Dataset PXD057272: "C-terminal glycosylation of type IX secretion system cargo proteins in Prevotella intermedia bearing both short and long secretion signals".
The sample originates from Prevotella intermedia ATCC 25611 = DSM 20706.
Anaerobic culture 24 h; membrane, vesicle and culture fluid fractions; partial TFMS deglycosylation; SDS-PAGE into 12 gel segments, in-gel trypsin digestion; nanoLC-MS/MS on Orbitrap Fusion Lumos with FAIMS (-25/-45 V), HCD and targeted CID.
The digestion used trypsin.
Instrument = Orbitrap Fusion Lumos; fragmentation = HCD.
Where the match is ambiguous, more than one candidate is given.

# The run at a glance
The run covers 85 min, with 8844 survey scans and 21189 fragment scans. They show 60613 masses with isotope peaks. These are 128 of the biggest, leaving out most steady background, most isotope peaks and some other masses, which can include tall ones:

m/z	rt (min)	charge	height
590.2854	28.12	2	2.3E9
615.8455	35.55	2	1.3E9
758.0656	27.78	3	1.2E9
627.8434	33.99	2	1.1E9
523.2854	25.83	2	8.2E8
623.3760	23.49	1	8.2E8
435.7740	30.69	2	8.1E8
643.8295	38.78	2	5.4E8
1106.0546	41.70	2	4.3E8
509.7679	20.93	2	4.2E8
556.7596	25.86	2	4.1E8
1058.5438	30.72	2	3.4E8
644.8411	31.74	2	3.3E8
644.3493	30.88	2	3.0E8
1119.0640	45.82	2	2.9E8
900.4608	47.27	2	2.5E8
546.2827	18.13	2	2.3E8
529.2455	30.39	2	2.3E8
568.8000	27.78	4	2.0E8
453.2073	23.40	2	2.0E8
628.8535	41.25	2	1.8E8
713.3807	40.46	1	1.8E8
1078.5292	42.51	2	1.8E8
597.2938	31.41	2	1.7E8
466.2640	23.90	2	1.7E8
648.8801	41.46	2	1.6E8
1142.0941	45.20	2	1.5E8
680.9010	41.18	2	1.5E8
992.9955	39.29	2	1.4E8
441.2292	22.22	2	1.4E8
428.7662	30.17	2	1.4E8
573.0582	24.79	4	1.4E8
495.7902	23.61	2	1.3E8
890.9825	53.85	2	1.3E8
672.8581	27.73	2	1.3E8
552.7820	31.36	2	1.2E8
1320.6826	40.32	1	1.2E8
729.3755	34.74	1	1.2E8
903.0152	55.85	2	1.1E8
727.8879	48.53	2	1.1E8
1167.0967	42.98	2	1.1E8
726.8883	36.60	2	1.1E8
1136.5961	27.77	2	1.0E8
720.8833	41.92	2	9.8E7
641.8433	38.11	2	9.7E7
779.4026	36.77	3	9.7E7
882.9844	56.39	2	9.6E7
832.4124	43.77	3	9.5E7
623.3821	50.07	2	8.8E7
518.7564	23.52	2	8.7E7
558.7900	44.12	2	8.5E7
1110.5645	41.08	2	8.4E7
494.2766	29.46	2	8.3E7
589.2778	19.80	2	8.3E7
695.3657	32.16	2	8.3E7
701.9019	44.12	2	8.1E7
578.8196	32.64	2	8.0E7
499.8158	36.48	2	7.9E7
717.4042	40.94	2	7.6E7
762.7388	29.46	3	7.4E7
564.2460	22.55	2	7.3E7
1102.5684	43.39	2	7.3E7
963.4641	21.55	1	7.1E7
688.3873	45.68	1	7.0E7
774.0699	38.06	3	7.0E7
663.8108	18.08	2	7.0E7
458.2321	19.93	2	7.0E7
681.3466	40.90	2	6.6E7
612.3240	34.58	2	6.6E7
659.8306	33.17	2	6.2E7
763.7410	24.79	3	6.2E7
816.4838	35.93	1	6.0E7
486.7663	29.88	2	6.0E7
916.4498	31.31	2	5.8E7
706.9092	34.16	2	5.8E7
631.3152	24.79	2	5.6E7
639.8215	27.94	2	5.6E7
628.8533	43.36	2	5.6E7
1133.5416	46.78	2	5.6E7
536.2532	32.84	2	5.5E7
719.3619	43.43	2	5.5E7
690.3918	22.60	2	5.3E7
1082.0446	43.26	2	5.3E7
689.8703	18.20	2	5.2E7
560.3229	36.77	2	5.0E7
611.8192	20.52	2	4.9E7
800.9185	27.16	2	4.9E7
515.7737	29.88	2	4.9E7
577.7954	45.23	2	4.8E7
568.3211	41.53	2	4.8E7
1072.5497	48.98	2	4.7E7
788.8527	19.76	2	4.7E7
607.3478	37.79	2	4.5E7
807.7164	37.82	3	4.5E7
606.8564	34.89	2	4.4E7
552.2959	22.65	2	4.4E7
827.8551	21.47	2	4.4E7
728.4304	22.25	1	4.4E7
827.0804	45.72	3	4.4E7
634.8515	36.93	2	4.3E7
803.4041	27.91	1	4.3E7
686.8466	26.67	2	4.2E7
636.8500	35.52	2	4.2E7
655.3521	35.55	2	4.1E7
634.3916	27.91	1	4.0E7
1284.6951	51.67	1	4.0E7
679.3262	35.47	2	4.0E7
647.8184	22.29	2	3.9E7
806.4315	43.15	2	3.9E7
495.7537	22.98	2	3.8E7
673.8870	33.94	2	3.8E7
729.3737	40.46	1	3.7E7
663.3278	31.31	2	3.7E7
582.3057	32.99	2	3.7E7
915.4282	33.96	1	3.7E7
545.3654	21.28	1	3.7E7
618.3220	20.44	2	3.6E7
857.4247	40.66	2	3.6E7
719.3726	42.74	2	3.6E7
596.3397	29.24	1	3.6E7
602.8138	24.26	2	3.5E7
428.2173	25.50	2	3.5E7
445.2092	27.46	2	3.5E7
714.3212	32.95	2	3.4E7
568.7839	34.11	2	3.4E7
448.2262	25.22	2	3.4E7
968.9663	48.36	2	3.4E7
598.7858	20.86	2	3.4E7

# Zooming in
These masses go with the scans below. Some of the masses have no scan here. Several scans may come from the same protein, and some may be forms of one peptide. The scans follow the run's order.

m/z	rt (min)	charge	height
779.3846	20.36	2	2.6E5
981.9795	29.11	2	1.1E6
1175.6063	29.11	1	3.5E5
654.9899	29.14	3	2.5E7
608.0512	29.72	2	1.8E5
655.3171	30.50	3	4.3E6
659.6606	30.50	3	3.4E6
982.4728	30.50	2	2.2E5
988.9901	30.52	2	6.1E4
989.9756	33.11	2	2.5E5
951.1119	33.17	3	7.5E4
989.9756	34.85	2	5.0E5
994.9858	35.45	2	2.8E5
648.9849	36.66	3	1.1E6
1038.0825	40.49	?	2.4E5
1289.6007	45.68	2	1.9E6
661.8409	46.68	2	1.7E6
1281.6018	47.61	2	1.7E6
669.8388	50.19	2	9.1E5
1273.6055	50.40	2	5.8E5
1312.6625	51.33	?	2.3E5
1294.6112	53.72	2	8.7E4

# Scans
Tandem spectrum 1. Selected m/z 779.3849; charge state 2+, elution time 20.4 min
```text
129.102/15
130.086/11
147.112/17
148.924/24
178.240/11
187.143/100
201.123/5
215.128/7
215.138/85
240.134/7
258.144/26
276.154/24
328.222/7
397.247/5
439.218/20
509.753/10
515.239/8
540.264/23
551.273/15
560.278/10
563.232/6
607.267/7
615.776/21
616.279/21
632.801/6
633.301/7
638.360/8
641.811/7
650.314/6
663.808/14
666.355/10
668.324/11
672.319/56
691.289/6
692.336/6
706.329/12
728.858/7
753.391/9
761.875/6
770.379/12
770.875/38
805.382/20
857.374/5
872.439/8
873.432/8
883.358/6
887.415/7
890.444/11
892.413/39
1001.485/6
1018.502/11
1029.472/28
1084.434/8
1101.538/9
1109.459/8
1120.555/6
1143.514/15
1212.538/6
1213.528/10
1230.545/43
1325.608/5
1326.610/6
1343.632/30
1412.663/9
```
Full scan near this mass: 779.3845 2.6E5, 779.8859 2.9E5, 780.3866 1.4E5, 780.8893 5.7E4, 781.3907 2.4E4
ID: TIISNHSHQTYEK
Chance of being right: 99%
Ions assigned: 187.143 is a2; 215.138 is b2; 672.319 is y11++; 1230.545 is y10; 892.413 is y7; 770.875 is prec-NH3++; 1343.632 is y11; 1029.472 is y8; 258.144 is y2-H2O; 276.154 is y2; 540.264 is y4; 616.279 is y10++ iso1; 615.776 is y10++; 439.218 is y3; 805.382 is y6; 147.112 is y1; 129.102 is y1-H2O; 1143.514 is y9; 551.273 is b10-H2O++; 663.808 is y11-NH3++; 706.329 is b12++; 770.379 is prec-H2O++; 668.324 is y5; 1018.502 is b9; 890.444 is b8; 130.086 is y1-NH3; 560.278 is b10++; 1213.528 is y10-NH3; 509.753 is b9++; 666.355 is b6; 753.391 is b7; 1101.538 is b10-H2O; 638.360 is a6; 515.239 is y8++; 872.439 is b8-H2O; 641.811 is b11++; 633.301 is b11-NH3++; 607.267 is y10-NH3++; 728.858 is y12++; 328.222 is b3; 1212.538 is y10-H2O; 1326.610 is y11-NH3; 632.801 is b11-H2O++; 650.314 is y5-H2O; 1001.485 is b9-NH3; 1325.608 is y11-H2O; 397.247 is b4-H2O; 201.123 is IS internal

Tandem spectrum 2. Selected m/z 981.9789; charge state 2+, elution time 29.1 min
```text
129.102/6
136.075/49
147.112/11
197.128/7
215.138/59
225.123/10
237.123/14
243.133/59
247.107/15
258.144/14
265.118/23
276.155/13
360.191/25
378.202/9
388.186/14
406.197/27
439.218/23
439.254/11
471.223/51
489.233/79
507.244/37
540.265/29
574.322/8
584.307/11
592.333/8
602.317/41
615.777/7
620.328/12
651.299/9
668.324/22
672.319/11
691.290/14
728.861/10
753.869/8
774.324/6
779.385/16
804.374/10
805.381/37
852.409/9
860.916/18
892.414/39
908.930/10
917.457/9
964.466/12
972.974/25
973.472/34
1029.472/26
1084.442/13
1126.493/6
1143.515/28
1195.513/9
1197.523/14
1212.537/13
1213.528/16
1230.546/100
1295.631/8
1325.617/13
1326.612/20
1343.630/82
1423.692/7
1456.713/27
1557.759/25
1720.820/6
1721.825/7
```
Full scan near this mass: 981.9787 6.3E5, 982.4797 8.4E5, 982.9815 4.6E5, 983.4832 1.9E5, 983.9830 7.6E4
Compared with scan 1, this peptide measures about 405.19 Da heavier. The peaks in common include scan 1's y7, y8, y9, y10, y10++, y11, y11++ and y12++. Moved by the same mass, divided by the ion's charge: that scan's b2 to 620.328 (b5 here), b8 to 1295.631 (b11 here), b9 to 1423.692 (b12 here), b12++ to 908.930 (b15++ here).
ID: ELYTIISNHSHQTYEK
Chance of being right: 99%
Ions assigned: 1230.546 is y10; 1343.630 is y11; 489.233 is b4-H2O; 215.138 is a2; 243.133 is b2; 136.075 is immonium Y; 602.317 is b5-H2O; 892.414 is y7; 507.244 is b4; 805.381 is y6; 973.472 is prec-NH3++; 540.265 is y4; 1143.515 is y9; 1456.713 is y12; 406.197 is b3; 1029.472 is y8; 972.974 is prec-H2O++; 1557.759 is y13; 439.218 is y3; 265.118 is YT internal; 668.324 is y5; 1326.612 is y11-NH3; 860.916 is y14++; 1213.528 is y10-NH3; 779.385 is y13++; 247.107 is YT-H2O internal; 237.123 is YT-CO internal; 258.144 is y2-H2O; 388.186 is b3-H2O; 276.155 is y2; 1325.617 is y11-H2O; 1212.537 is y10-H2O; 620.328 is b5; 147.112 is y1; 672.319 is y11++; 728.861 is y12++; 908.930 is b15++; 225.123 is b2-H2O; 651.299 is y5-NH3; 378.202 is a3; 852.409 is y14-NH3++; 917.457 is y15++; 1295.631 is b11; 753.869 is b13-H2O++; 592.333 is a5; 1721.825 is y14 iso1; 1423.692 is b12; 615.777 is y10++; 1720.820 is y14; 129.102 is y1-H2O; 1126.493 is y9-NH3

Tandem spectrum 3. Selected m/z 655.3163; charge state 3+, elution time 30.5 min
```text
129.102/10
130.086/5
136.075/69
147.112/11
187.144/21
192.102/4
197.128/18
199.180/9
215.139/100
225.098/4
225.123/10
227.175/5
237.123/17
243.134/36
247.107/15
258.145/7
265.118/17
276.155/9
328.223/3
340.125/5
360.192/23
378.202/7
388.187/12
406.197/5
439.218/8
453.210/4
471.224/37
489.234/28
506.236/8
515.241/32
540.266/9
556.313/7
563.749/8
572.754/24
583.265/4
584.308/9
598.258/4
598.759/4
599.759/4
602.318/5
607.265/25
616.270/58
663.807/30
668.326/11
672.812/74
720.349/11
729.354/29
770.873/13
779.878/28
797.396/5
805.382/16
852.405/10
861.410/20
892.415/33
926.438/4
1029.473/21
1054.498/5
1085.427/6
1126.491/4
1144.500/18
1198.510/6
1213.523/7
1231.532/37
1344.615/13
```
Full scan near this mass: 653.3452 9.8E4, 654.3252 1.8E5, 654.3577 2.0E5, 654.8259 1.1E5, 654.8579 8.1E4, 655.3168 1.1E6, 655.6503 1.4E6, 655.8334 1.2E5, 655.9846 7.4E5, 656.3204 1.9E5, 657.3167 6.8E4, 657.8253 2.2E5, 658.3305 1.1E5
Relative to scan 2, this peptide measures about 0.98 Da heavier. Recurring here: scan 2's y1, y2, y3, y4, y5, y6, y7 and y8. Shifted by that mass, divided by the ion's charge: scan 2's y9 to 1144.500, y10 to 1231.532, y10++ to 616.270, y11 to 1344.615, y11++ to 672.812.
ID: ELYTIISN(+0.98)HSHQTYEK
Chance of being right: 99%
Ions assigned: 215.139 is a2; 672.812 is y11++; 136.075 is immonium Y; 616.270 is y10++; 1231.532 is y10; 243.134 is b2; 892.415 is y7; 515.241 is y8++; 663.807 is y11-H2O++; 729.354 is y12++; 489.234 is b4-H2O; 779.878 is y13++; 607.265 is y10-H2O++; 572.754 is y9++; 1029.473 is y8; 861.410 is y14++; 1144.500 is y9; 237.123 is YT-CO internal; 265.118 is YT internal; 805.382 is y6; 247.107 is YT-H2O internal; 1344.615 is y11; 770.873 is y13-H2O++; 388.187 is b3-H2O; 147.112 is y1; 720.349 is y12-H2O++; 668.326 is y5; 852.405 is y14-H2O++; 129.102 is y1-H2O; 225.123 is b2-H2O; 540.266 is y4; 199.180 is II-CO internal; 276.155 is y2; 439.218 is y3; 506.236 is y8-H2O++; 563.749 is y9-H2O++; 258.145 is y2-H2O; 1213.523 is y10-H2O; 378.202 is a3; 602.318 is b5-H2O; 130.086 is y1-NH3; 227.175 is II internal; 406.197 is b3; 340.125 is SN(+0.98)H internal; 1126.491 is y9-H2O; 453.210 is ISN(+0.98)H internal; 225.098 is HS internal; 328.223 is TII internal

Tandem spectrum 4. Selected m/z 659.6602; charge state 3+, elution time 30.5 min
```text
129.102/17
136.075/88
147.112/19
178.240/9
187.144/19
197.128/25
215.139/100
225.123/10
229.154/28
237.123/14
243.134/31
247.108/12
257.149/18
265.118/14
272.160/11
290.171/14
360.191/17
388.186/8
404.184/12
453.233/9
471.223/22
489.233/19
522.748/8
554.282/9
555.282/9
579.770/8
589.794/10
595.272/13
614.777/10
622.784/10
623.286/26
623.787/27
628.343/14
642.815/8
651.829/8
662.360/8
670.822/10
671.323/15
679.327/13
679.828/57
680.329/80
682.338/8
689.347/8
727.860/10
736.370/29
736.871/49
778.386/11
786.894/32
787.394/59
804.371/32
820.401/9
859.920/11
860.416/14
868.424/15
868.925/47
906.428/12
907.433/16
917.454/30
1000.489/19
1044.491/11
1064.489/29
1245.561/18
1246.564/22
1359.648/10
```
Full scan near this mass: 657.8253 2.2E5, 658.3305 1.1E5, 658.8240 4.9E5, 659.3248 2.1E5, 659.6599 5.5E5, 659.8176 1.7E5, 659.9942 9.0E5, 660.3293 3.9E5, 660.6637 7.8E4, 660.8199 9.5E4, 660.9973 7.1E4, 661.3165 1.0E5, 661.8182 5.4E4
Relative to scan 2, this peptide measures about 14.02 Da heavier. Recurring here: scan 2's b2 and y1. Moved by the same mass: scan 2's y2 to 290.171, y3 to 453.233, y4 to 554.282, y5 to 682.338, y7 to 906.428.
ID: ELYTIISNHSHQTYE(+14.02)K
Chance of being right: 90%
Ions assigned: 215.139 is a2; 136.075 is immonium Y; 243.134 is b2; 917.454 is b8-NH3; 147.112 is y1; 489.233 is b4-H2O; 129.102 is y1-H2O; 290.171 is y2; 679.327 is y11++; 906.428 is y7; 272.160 is y2-H2O; 622.784 is y10++; 225.123 is b2-H2O; 554.282 is y4; 453.233 is y3; 682.338 is y5; 388.186 is b3-H2O

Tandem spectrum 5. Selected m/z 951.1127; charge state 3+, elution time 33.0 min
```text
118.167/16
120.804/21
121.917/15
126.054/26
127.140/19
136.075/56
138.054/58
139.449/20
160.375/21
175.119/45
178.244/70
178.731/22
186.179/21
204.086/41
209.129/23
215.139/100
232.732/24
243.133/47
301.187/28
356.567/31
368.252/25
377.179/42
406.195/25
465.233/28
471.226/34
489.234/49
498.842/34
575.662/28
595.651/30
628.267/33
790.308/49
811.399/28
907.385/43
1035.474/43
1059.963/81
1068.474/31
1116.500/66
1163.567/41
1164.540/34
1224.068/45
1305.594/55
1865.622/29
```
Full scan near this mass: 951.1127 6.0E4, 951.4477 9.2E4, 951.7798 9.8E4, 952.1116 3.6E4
ID: ELYTIISNHSHQTYEKVW(+15.99)NDSDR
Chance of being right: 35%
Ions assigned: 215.139 is a2; 1059.963 is y17++; 1116.500 is y18++; 136.075 is immonium Y; 489.234 is b4-H2O; 790.308 is y6-H2O; 243.133 is b2; 175.119 is y1; 1035.474 is y8; 907.385 is y7; 377.179 is y3; 1164.540 is y9; 406.195 is b3

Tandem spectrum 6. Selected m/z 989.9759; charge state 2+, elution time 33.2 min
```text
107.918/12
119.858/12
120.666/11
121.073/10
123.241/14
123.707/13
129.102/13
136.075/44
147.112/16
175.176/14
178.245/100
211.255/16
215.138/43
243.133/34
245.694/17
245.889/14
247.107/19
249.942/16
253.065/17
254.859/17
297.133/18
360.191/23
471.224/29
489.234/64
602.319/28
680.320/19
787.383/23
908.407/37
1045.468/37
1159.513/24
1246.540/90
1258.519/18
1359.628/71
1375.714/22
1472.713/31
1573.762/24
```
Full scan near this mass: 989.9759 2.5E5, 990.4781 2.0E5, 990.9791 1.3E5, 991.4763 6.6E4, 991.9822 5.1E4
Against scan 2, the neutral mass is about 15.99 Da heavier. Shared peaks include scan 2's b2 and y1. Shifted by that mass: that scan's y7 to 908.407, y8 to 1045.468, y9 to 1159.513, y10 to 1246.540, y11 to 1359.628.
ID: ELYTIISNHSH(+15.99)QTYEK
Chance of being right: 65%
Ions assigned: 1246.540 is y10; 1359.628 is y11; 489.234 is b4-H2O; 136.075 is immonium Y; 215.138 is a2; 908.407 is y7; 1045.468 is y8; 243.133 is b2; 1472.713 is y12; 602.319 is b5-H2O; 1573.762 is y13; 1159.513 is y9; 787.383 is y13++; 680.320 is y11++; 147.112 is y1; 129.102 is y1-H2O

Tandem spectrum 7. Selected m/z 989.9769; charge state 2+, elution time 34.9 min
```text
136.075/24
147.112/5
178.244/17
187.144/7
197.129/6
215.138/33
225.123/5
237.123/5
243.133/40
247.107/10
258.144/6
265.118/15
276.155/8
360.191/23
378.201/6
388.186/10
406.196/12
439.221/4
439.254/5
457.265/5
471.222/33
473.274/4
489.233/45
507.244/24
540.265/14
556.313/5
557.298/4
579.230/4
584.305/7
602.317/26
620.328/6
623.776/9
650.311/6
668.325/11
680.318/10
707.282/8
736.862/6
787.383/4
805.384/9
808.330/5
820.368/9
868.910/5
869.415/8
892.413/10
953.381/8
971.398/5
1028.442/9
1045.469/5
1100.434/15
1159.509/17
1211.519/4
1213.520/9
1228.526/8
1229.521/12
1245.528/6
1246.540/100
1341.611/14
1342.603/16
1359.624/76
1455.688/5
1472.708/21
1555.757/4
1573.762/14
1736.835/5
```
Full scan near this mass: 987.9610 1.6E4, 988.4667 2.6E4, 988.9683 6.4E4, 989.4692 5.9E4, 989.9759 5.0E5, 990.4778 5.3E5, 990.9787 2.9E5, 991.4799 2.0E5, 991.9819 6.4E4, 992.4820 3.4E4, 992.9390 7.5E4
Relative to scan 2, this peptide measures about 16.00 Da heavier. Recurring here: scan 2's b5, y1, y2, y3, y4, y5, y6 and y7. Moved by the same mass, divided by the ion's charge: that scan's y8 to 1045.469, y9 to 1159.509, y10 to 1246.540, y10++ to 623.776, y11 to 1359.624.
ID: ELYTIISNH(+15.99)SHQTYEK
Chance of being right: 90%
Ions assigned: 1246.540 is y10; 1359.624 is y11; 489.233 is b4-H2O; 243.133 is b2; 215.138 is a2; 602.317 is b5-H2O; 507.244 is b4; 136.075 is immonium Y; 1472.708 is y12; 1159.509 is y9; 1342.603 is y11-NH3; 265.118 is YT internal; 540.265 is y4; 1341.611 is y11-H2O; 1573.762 is y13; 406.196 is b3; 1229.521 is y10-NH3; 668.325 is y5; 892.413 is y7; 680.318 is y11++; 388.186 is b3-H2O; 247.107 is YT-H2O internal; 623.776 is y10++; 1028.442 is y8-NH3; 805.384 is y6; 276.155 is y2; 869.415 is y14++ iso1; 1228.526 is y10-H2O; 258.144 is y2-H2O; 620.328 is b5; 378.201 is a3; 736.862 is y12++; 650.311 is y5-H2O; 1455.688 is y12-NH3; 225.123 is b2-H2O; 147.112 is y1; 1736.835 is y14; 1045.469 is y8; 868.910 is y14++; 237.123 is YT-CO internal; 787.383 is y13++; 439.221 is y3; 1555.757 is y13-H2O

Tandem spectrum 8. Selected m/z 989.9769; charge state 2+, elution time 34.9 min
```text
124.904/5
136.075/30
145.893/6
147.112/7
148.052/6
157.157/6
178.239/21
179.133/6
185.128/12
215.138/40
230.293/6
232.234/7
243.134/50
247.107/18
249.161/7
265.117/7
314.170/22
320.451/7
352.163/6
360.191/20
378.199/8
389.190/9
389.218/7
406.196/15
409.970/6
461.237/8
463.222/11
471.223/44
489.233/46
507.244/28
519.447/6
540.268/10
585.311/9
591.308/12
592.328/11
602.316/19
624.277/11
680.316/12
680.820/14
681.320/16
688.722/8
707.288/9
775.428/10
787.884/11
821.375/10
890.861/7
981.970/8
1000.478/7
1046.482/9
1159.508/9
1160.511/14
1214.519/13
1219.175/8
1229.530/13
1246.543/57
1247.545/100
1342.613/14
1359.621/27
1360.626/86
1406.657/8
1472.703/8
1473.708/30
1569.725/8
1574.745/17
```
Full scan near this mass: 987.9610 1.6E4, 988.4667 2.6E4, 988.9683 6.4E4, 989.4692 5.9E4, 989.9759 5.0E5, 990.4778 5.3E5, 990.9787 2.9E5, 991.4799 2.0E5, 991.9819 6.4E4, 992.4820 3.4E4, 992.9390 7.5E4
Same precursor as scan 7 and at about the same time. A modification may sit on another residue here, which would move the fragments between the two sites. Shared peaks include that scan's b4, y1, y4, y9, y10, y11, y11++ and y12.
ID: ELYTIISNHSH(+15.99)QTYEK
Chance of being right: 70%
Ions assigned: 1246.543 is y10; 243.134 is b2; 489.233 is b4-H2O; 215.138 is a2; 136.075 is immonium Y; 507.244 is b4; 1359.621 is y11; 602.316 is b5-H2O; 681.320 is y11++ iso2; 406.196 is b3; 680.820 is y11++ iso1; 680.316 is y11++; 540.268 is y4; 821.375 is y6; 1159.508 is y9; 1472.703 is y12; 378.199 is a3; 147.112 is y1

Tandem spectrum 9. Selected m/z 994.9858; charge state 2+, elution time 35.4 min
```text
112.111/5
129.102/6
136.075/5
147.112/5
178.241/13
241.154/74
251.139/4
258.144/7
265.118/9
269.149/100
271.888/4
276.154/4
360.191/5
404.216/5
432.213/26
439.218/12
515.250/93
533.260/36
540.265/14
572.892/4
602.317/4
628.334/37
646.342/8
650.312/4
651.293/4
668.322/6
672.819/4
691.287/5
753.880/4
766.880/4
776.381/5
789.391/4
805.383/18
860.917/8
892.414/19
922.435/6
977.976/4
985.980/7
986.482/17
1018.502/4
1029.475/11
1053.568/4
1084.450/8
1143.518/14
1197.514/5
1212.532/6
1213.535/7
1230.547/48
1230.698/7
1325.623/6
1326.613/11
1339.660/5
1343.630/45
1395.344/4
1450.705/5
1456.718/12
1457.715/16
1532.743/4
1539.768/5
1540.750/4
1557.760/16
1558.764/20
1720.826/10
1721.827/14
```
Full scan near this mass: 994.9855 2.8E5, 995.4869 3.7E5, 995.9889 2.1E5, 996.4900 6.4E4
Against scan 2, the neutral mass is about 26.01 Da heavier. The peaks in common include scan 2's y8, y9, y10, y11, y12, y13, y14 and y14++. Moved by the same mass: scan 2's b2 to 269.149, b3 to 432.213, b4 to 533.260, b5 to 646.342.
ID: (+26.02)-ELYTIISNHSHQTYEK
Chance of being right: 90%
Ions assigned: 269.149 is b2; 241.154 is a2; 1230.547 is y10; 1343.630 is y11; 628.334 is b5-H2O; 533.260 is b4; 432.213 is b3; 1558.764 is y13 iso1; 892.414 is y7; 805.383 is y6; 986.482 is prec-NH3++; 1557.760 is y13; 1457.715 is y12 iso1; 540.265 is y4; 1721.827 is y14 iso1; 1143.518 is y9; 1456.718 is y12; 439.218 is y3; 1326.613 is y11-NH3; 1029.475 is y8; 1720.826 is y14; 265.118 is YT internal; 860.917 is y14++; 646.342 is b5; 1213.535 is y10-H2O iso1; 985.980 is prec-H2O++; 258.144 is y2-H2O; 1325.623 is y11-H2O; 668.322 is y5; 129.102 is y1-H2O; 1212.532 is y10-H2O; 404.216 is a3; 136.075 is immonium Y; 147.112 is y1; 1540.750 is y13-NH3; 1532.743 is b13-H2O; 650.312 is y5-H2O; 276.154 is y2; 766.880 is b13-H2O++; 251.139 is b2-H2O; 651.293 is y5-NH3

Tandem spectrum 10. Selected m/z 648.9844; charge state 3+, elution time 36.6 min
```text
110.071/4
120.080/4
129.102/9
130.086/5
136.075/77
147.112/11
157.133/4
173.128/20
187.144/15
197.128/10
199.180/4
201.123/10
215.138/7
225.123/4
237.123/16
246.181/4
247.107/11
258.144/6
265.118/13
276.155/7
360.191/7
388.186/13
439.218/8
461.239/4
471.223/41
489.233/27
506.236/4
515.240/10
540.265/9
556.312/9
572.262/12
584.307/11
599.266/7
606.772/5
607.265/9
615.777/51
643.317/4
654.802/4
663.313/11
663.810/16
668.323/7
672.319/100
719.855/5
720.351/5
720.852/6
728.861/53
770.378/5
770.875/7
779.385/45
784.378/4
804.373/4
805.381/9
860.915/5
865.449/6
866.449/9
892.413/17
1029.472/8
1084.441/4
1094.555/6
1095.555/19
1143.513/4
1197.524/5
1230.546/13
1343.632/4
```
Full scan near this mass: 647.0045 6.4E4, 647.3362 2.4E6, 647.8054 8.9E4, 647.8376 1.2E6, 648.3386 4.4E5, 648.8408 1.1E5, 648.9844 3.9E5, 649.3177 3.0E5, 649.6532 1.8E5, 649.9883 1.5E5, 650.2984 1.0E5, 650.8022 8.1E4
Compared with scan 2, the neutral mass is about 18.01 Da lighter. The peaks in common include scan 2's y9, y10, y10++, y11, y11++, y12++, y13++ and y14++. Shifted by that mass: that scan's b2 to 225.123, b3 to 388.186, b4 to 489.233.
ID: (-18.01)-ELYTIISNHSHQTYEK
Chance of being right: 70%
Ions assigned: 672.319 is y11++; 136.075 is immonium Y; 728.861 is y12++; 615.777 is y10++; 779.385 is y13++; 471.223 is b4-H2O; 489.233 is b4; 173.128 is IS-CO internal; 892.413 is y7; 237.123 is YT-CO internal; 663.810 is y11-NH3++; 187.144 is TI-CO internal; 265.118 is YT internal; 388.186 is b3; 1230.546 is y10; 572.262 is y9++; 147.112 is y1; 247.107 is YT-H2O internal; 584.307 is b5-H2O; 663.313 is y11-H2O++; 515.240 is y8++; 197.128 is a2; 201.123 is IS internal; 607.265 is y10-NH3++; 805.381 is y6; 129.102 is y1-H2O; 540.265 is y4; 439.218 is y3; 1029.472 is y8; 215.138 is TI internal; 770.875 is y13-NH3++; 360.191 is a3; 276.155 is y2; 668.323 is y5; 258.144 is y2-H2O; 720.852 is y12-NH3++ iso1; 130.086 is y1-NH3; 720.351 is y12-NH3++; 860.915 is y14++; 606.772 is y10-H2O++; 719.855 is y12-H2O++; 770.378 is y13-H2O++; 1343.632 is y11; 506.236 is y8-H2O++; 1143.513 is y9; 461.239 is a4; 110.071 is immonium H; 225.123 is b2

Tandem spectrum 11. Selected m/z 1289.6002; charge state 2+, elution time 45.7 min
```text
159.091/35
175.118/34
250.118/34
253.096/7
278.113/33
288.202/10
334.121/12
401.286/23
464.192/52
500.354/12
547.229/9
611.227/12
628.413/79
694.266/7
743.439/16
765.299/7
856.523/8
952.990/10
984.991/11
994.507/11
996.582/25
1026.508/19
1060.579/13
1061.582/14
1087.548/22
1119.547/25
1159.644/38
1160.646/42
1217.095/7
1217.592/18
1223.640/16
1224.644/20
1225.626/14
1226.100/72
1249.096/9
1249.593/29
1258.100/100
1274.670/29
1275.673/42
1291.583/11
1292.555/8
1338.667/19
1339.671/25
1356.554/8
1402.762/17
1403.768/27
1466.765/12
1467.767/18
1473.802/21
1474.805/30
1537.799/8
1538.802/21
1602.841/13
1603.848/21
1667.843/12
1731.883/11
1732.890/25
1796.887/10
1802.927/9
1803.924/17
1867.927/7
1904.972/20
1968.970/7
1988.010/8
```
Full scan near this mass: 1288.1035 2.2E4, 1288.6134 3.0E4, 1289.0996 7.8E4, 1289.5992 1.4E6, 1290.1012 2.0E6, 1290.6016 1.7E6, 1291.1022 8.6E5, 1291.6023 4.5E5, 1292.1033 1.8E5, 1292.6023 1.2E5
ID: NYWM(+15.99)TAEEAKDYGM(+15.99)IDQVLIR
Chance of being right: 99%
Ions assigned: 628.413 is y5; 464.192 is b3; 1275.673 is y11-CH4SO iso1; 1160.646 is y10-CH4SO iso1; 1159.644 is y10-CH4SO; 159.091 is immonium W; 250.118 is a2; 175.118 is y1; 278.113 is b2; 1474.805 is y13-CH4SO iso1; 1274.670 is y11-CH4SO; 1403.768 is y12-CH4SO iso1; 1339.671 is y11 iso1; 996.582 is y9-CH4SO; 401.286 is y3; 1603.848 is y14-CH4SO iso1; 1473.802 is y13-CH4SO; 1224.644 is y10 iso1; 1338.667 is y11; 1467.767 is y12 iso1; 1402.762 is y12-CH4SO; 1803.924 is y16-CH4SO iso1; 1223.640 is y10; 743.439 is y6; 1061.582 is y9 iso1; 1060.579 is y9; 1602.841 is y14-CH4SO; 611.227 is b4; 1466.765 is y12; 500.354 is y4; 1731.883 is y15-CH4SO; 288.202 is y2; 1802.927 is y16-CH4SO; 547.229 is b4-CH4SO; 1537.799 is y13; 856.523 is y7; 765.299 is b6-H2O; 694.266 is b5-H2O

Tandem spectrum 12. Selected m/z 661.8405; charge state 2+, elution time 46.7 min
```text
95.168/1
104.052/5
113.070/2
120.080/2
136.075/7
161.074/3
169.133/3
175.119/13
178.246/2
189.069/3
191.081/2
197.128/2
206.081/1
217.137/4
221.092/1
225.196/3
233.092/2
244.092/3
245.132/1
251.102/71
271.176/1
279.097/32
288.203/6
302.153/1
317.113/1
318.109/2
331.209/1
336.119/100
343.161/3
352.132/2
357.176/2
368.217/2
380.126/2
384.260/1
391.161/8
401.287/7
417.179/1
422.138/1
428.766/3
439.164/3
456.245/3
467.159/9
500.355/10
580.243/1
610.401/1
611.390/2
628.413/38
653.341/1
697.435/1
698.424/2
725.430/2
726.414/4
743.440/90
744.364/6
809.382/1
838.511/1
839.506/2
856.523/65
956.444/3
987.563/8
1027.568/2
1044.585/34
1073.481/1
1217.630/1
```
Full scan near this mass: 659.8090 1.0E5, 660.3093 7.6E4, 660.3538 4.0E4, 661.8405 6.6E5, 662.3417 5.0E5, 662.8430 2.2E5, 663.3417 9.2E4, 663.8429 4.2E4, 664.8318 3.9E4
Against scan 11, the neutral mass is about 1255.52 Da lighter. Recurring here: scan 11's y1, y2, y3, y4, y5, y6 and y7.
ID: DYGMIDQVLIR
Chance of being right: 99%
Ions assigned: 336.119 is b3; 743.440 is y6; 251.102 is a2; 856.523 is y7; 628.413 is y5; 1044.585 is y9; 279.097 is b2; 175.119 is y1; 500.355 is y4; 467.159 is b4; 987.563 is y8; 136.075 is immonium Y; 401.287 is y3; 288.203 is y2; 104.052 is immonium M; 726.414 is y6-NH3; 217.137 is MI-CO internal; 189.069 is GM internal; 439.164 is a4; 456.245 is IDQV internal; 161.074 is GM-CO internal; 343.161 is DQV internal; 428.766 is y7++; 244.092 is DQ internal; 352.132 is YGM internal; 357.176 is IDQ internal; 725.430 is y6-H2O; 318.109 is b3-H2O; 1027.568 is y9-NH3; 839.506 is y7-NH3; 611.390 is y5-NH3; 221.092 is YG internal; 580.243 is b5; 271.176 is y2-NH3; 417.179 is GMID internal; 302.153 is GMI internal; 384.260 is y3-NH3; 245.132 is MI internal; 838.511 is y7-H2O

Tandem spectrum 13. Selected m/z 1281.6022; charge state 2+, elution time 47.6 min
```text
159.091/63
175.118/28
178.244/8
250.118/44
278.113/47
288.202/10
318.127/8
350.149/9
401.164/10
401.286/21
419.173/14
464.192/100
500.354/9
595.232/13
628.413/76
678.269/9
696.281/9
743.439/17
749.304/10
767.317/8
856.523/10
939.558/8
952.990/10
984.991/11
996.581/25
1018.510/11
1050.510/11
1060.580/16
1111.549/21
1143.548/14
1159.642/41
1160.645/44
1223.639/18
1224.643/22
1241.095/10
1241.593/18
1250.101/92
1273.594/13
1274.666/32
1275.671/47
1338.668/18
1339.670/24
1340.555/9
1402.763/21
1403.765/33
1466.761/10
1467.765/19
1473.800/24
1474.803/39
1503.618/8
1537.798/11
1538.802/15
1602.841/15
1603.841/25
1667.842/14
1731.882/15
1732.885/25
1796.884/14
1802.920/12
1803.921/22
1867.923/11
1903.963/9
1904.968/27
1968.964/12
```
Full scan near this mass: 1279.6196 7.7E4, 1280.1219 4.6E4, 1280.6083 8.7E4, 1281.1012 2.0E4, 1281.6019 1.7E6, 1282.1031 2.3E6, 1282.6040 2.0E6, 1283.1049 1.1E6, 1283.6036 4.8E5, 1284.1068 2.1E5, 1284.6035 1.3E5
Relative to scan 11, this peptide measures about 16.00 Da lighter. Shared peaks include scan 11's y5, y6, y7, y9, y10, y11, y12 and y13. Shifted by that mass: scan 11's b4 to 595.232.
ID: NYWMTAEEAKDYGM(+15.99)IDQVLIR
Chance of being right: 99%
Ions assigned: 464.192 is b3; 628.413 is y5; 159.091 is immonium W; 278.113 is b2; 1275.671 is y11-CH4SO iso1; 1160.645 is y10-CH4SO iso1; 250.118 is a2; 1159.642 is y10-CH4SO; 1474.803 is y13-CH4SO iso1; 1403.765 is y12-CH4SO iso1; 1274.666 is y11-CH4SO; 175.118 is y1; 996.581 is y9-CH4SO; 1603.841 is y14-CH4SO iso1; 1732.885 is y15-CH4SO iso1; 1339.670 is y11 iso1; 1473.800 is y13-CH4SO; 1803.921 is y16-CH4SO iso1; 1224.643 is y10 iso1; 401.286 is y3; 1402.763 is y12-CH4SO; 1338.668 is y11; 1223.639 is y10; 743.439 is y6; 1060.580 is y9; 1602.841 is y14-CH4SO; 1538.802 is y13 iso1; 1731.882 is y15-CH4SO; 419.173 is WMT internal; 595.232 is b4; 1802.920 is y16-CH4SO; 1537.798 is y13; 1466.761 is y12; 856.523 is y7; 749.304 is b6-H2O; 401.164 is AEEA internal; 288.202 is y2; 1903.963 is y17-CH4SO; 500.354 is y4; 678.269 is b5-H2O; 696.281 is b5; 939.558 is y8-CH4SO; 767.317 is b6

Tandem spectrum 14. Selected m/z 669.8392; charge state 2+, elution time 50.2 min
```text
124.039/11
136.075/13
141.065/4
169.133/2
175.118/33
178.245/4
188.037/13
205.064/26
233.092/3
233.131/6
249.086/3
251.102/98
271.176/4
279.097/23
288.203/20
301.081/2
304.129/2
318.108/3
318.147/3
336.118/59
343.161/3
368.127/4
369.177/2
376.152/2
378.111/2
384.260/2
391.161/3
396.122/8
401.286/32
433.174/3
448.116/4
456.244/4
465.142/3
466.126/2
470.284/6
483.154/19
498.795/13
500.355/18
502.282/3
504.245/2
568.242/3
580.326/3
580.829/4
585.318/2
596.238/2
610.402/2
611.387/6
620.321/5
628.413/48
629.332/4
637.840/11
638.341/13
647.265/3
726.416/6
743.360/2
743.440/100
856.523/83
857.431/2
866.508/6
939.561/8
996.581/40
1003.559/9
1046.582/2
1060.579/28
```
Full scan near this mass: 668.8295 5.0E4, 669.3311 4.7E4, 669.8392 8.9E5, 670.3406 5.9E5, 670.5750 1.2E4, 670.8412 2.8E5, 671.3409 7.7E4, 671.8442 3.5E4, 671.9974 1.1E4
Relative to scan 12, the neutral mass is about 16.00 Da heavier. Shared peaks include scan 12's b3, y1, y2, y3, y4, y5, y6 and y7. Moved by the same mass: scan 12's b4 to 483.154, b5 to 596.238, y8 to 1003.559, y9 to 1060.579.
ID: DYGM(+15.99)IDQVLIR
Chance of being right: 99%
Ions assigned: 743.440 is y6; 251.102 is a2; 856.523 is y7; 336.118 is b3; 628.413 is y5; 996.581 is y9-CH4SO; 175.118 is y1; 401.286 is y3; 1060.579 is y9; 205.064 is GM(+15.99) internal; 279.097 is b2; 288.203 is y2; 483.154 is b4; 500.355 is y4; 136.075 is immonium Y; 638.341 is prec-CH4SO++ iso1; 637.840 is prec-CH4SO++; 1003.559 is y8; 939.561 is y8-CH4SO; 611.387 is y5-NH3; 470.284 is y8-CH4SO++; 726.416 is y6-NH3; 368.127 is YGM(+15.99) internal; 456.244 is IDQV internal; 271.176 is y2-NH3; 502.282 is y8++; 318.108 is b3-H2O; 465.142 is b4-H2O; 568.242 is a5; 343.161 is DQV internal; 647.265 is b6-CH4SO; 318.147 is GM(+15.99)I internal; 433.174 is GM(+15.99)ID internal; 596.238 is b5; 384.260 is y3-NH3; 376.152 is M(+15.99)ID internal

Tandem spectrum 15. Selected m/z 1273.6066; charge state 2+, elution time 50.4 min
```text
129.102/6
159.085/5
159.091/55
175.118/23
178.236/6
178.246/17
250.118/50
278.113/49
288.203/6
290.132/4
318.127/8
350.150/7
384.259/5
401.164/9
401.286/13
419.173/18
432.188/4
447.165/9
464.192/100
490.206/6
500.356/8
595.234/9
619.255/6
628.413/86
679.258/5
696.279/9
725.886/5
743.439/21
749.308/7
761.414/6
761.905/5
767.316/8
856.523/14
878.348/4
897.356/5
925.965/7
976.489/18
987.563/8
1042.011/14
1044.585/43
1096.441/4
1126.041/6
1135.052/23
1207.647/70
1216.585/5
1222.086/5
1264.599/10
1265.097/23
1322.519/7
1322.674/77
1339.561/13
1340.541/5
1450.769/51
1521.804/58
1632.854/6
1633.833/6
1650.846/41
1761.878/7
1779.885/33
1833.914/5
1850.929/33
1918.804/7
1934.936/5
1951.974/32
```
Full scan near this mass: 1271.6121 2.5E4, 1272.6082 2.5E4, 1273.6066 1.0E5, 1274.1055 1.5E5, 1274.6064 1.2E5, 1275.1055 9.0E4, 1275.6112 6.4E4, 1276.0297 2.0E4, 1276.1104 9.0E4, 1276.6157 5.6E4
Against scan 13, this peptide measures about 15.99 Da lighter. Recurring here: scan 13's b6, y1, y2, y3, y4, y5, y6 and y7. Shifted by that mass: scan 13's y9 to 1044.585, y10 to 1207.647, y11 to 1322.674, y12 to 1450.769, y13 to 1521.804.
ID: NYWMTAEEAKDYGMIDQVLIR
Chance of being right: 99%
Ions assigned: 464.192 is b3; 628.413 is y5; 1322.674 is y11; 1207.647 is y10; 1521.804 is y13; 159.091 is immonium W; 1450.769 is y12; 250.118 is a2; 278.113 is b2; 1044.585 is y9; 1650.846 is y14; 1779.885 is y15; 1850.929 is y16; 1951.974 is y17; 1265.097 is prec-NH3++; 175.118 is y1; 1135.052 is y19++; 743.439 is y6; 976.489 is y17++; 419.173 is WMT internal; 1042.011 is y18++; 856.523 is y7; 1339.561 is b11; 401.286 is y3; 1264.599 is prec-H2O++; 401.164 is AEEA internal; 696.279 is b5; 595.234 is b4; 447.165 is b3-NH3; 767.316 is b6; 318.127 is WM internal; 987.563 is y8; 500.356 is y4; 1761.878 is y15-H2O; 1918.804 is b16; 350.150 is YW internal; 925.965 is y16++; 749.308 is b6-H2O; 1633.833 is y14-NH3; 1126.041 is y19-H2O++; 761.414 is y13++; 288.203 is y2; 679.258 is b5-NH3; 1216.585 is y20++; 384.259 is y3-NH3; 1934.936 is y17-NH3; 1833.914 is y16-NH3; 725.886 is y12++; 878.348 is b7-H2O; 290.132 is WM-CO internal; 1096.441 is b9

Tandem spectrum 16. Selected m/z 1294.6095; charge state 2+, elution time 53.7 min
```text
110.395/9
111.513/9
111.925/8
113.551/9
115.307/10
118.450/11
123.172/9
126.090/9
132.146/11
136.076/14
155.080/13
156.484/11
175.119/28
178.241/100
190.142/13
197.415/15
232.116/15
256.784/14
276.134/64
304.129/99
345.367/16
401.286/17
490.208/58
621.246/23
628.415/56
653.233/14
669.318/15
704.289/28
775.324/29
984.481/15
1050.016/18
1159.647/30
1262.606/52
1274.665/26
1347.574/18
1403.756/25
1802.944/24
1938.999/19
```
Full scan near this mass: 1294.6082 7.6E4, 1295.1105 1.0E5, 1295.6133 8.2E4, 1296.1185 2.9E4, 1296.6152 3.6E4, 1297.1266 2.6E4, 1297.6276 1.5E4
ID: (+26.02)-NYWMTAEEAKDYGM(+15.99)IDQVLIR
Chance of being right: 40%
Ions assigned: 304.129 is b2; 276.134 is a2; 490.208 is b3; 628.415 is y5; 1262.606 is prec-CH4SO++; 1159.647 is y10-CH4SO; 775.324 is b6-H2O; 704.289 is b5-H2O; 175.119 is y1; 1274.665 is y11-CH4SO; 621.246 is b4; 1347.574 is b11-H2O; 1050.016 is y18++; 401.286 is y3; 984.481 is y17++; 136.076 is immonium Y

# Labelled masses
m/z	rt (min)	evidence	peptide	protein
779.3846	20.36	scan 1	TIISNHSHQTYEK	clpP
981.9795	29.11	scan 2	ELYTIISNHSHQTYEK	clpP
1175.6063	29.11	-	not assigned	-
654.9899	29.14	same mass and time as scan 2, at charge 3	ELYTIISNHSHQTYEK	clpP
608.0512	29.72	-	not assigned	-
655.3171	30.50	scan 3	ELYTIISN(+0.98)HSHQTYEK	clpP
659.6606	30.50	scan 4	ELYTIISNHSHQTYE(+14.02)K	clpP
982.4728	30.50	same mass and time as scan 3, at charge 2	ELYTIISN(+0.98)HSHQTYEK	clpP
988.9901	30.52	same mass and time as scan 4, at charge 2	ELYTIISNHSHQTYE(+14.02)K	clpP
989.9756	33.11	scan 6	ELYTIISNHSH(+15.99)QTYEK (uncertain)	clpP, if the peptide is right
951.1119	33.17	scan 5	ELYTIISNHSHQTYEKVW(+15.99)NDSDR (only a guess)	clpP, if the peptide is right
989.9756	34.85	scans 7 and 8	ELYTIISNH(+15.99)SHQTYEK	clpP
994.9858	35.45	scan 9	(+26.02)-ELYTIISNHSHQTYEK	clpP
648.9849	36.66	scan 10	(-18.01)-ELYTIISNHSHQTYEK (uncertain)	clpP, if the peptide is right
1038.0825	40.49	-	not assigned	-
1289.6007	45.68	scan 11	NYWM(+15.99)TAEEAKDYGM(+15.99)IDQVLIR	clpP
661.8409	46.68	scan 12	DYGMIDQVLIR	clpP
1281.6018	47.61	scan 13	NYWMTAEEAKDYGM(+15.99)IDQVLIR	clpP
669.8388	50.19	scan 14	DYGM(+15.99)IDQVLIR	clpP
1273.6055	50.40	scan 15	NYWMTAEEAKDYGMIDQVLIR	clpP
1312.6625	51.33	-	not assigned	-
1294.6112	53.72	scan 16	(+26.02)-NYWMTAEEAKDYGM(+15.99)IDQVLIR (only a guess)	clpP, if the peptide is right

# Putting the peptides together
- Scans 1, 2, 3, 4, 7, 9, 11, 12, 13, 14 and 15: 4 peptides of ATP-dependent Clp protease proteolytic subunit (clpP, A0A1P8JMP6). These scans cover residues 176-191 and 199-219 of its 221 residues. Scans 5, 6, 8, 10 and 16 may belong here too.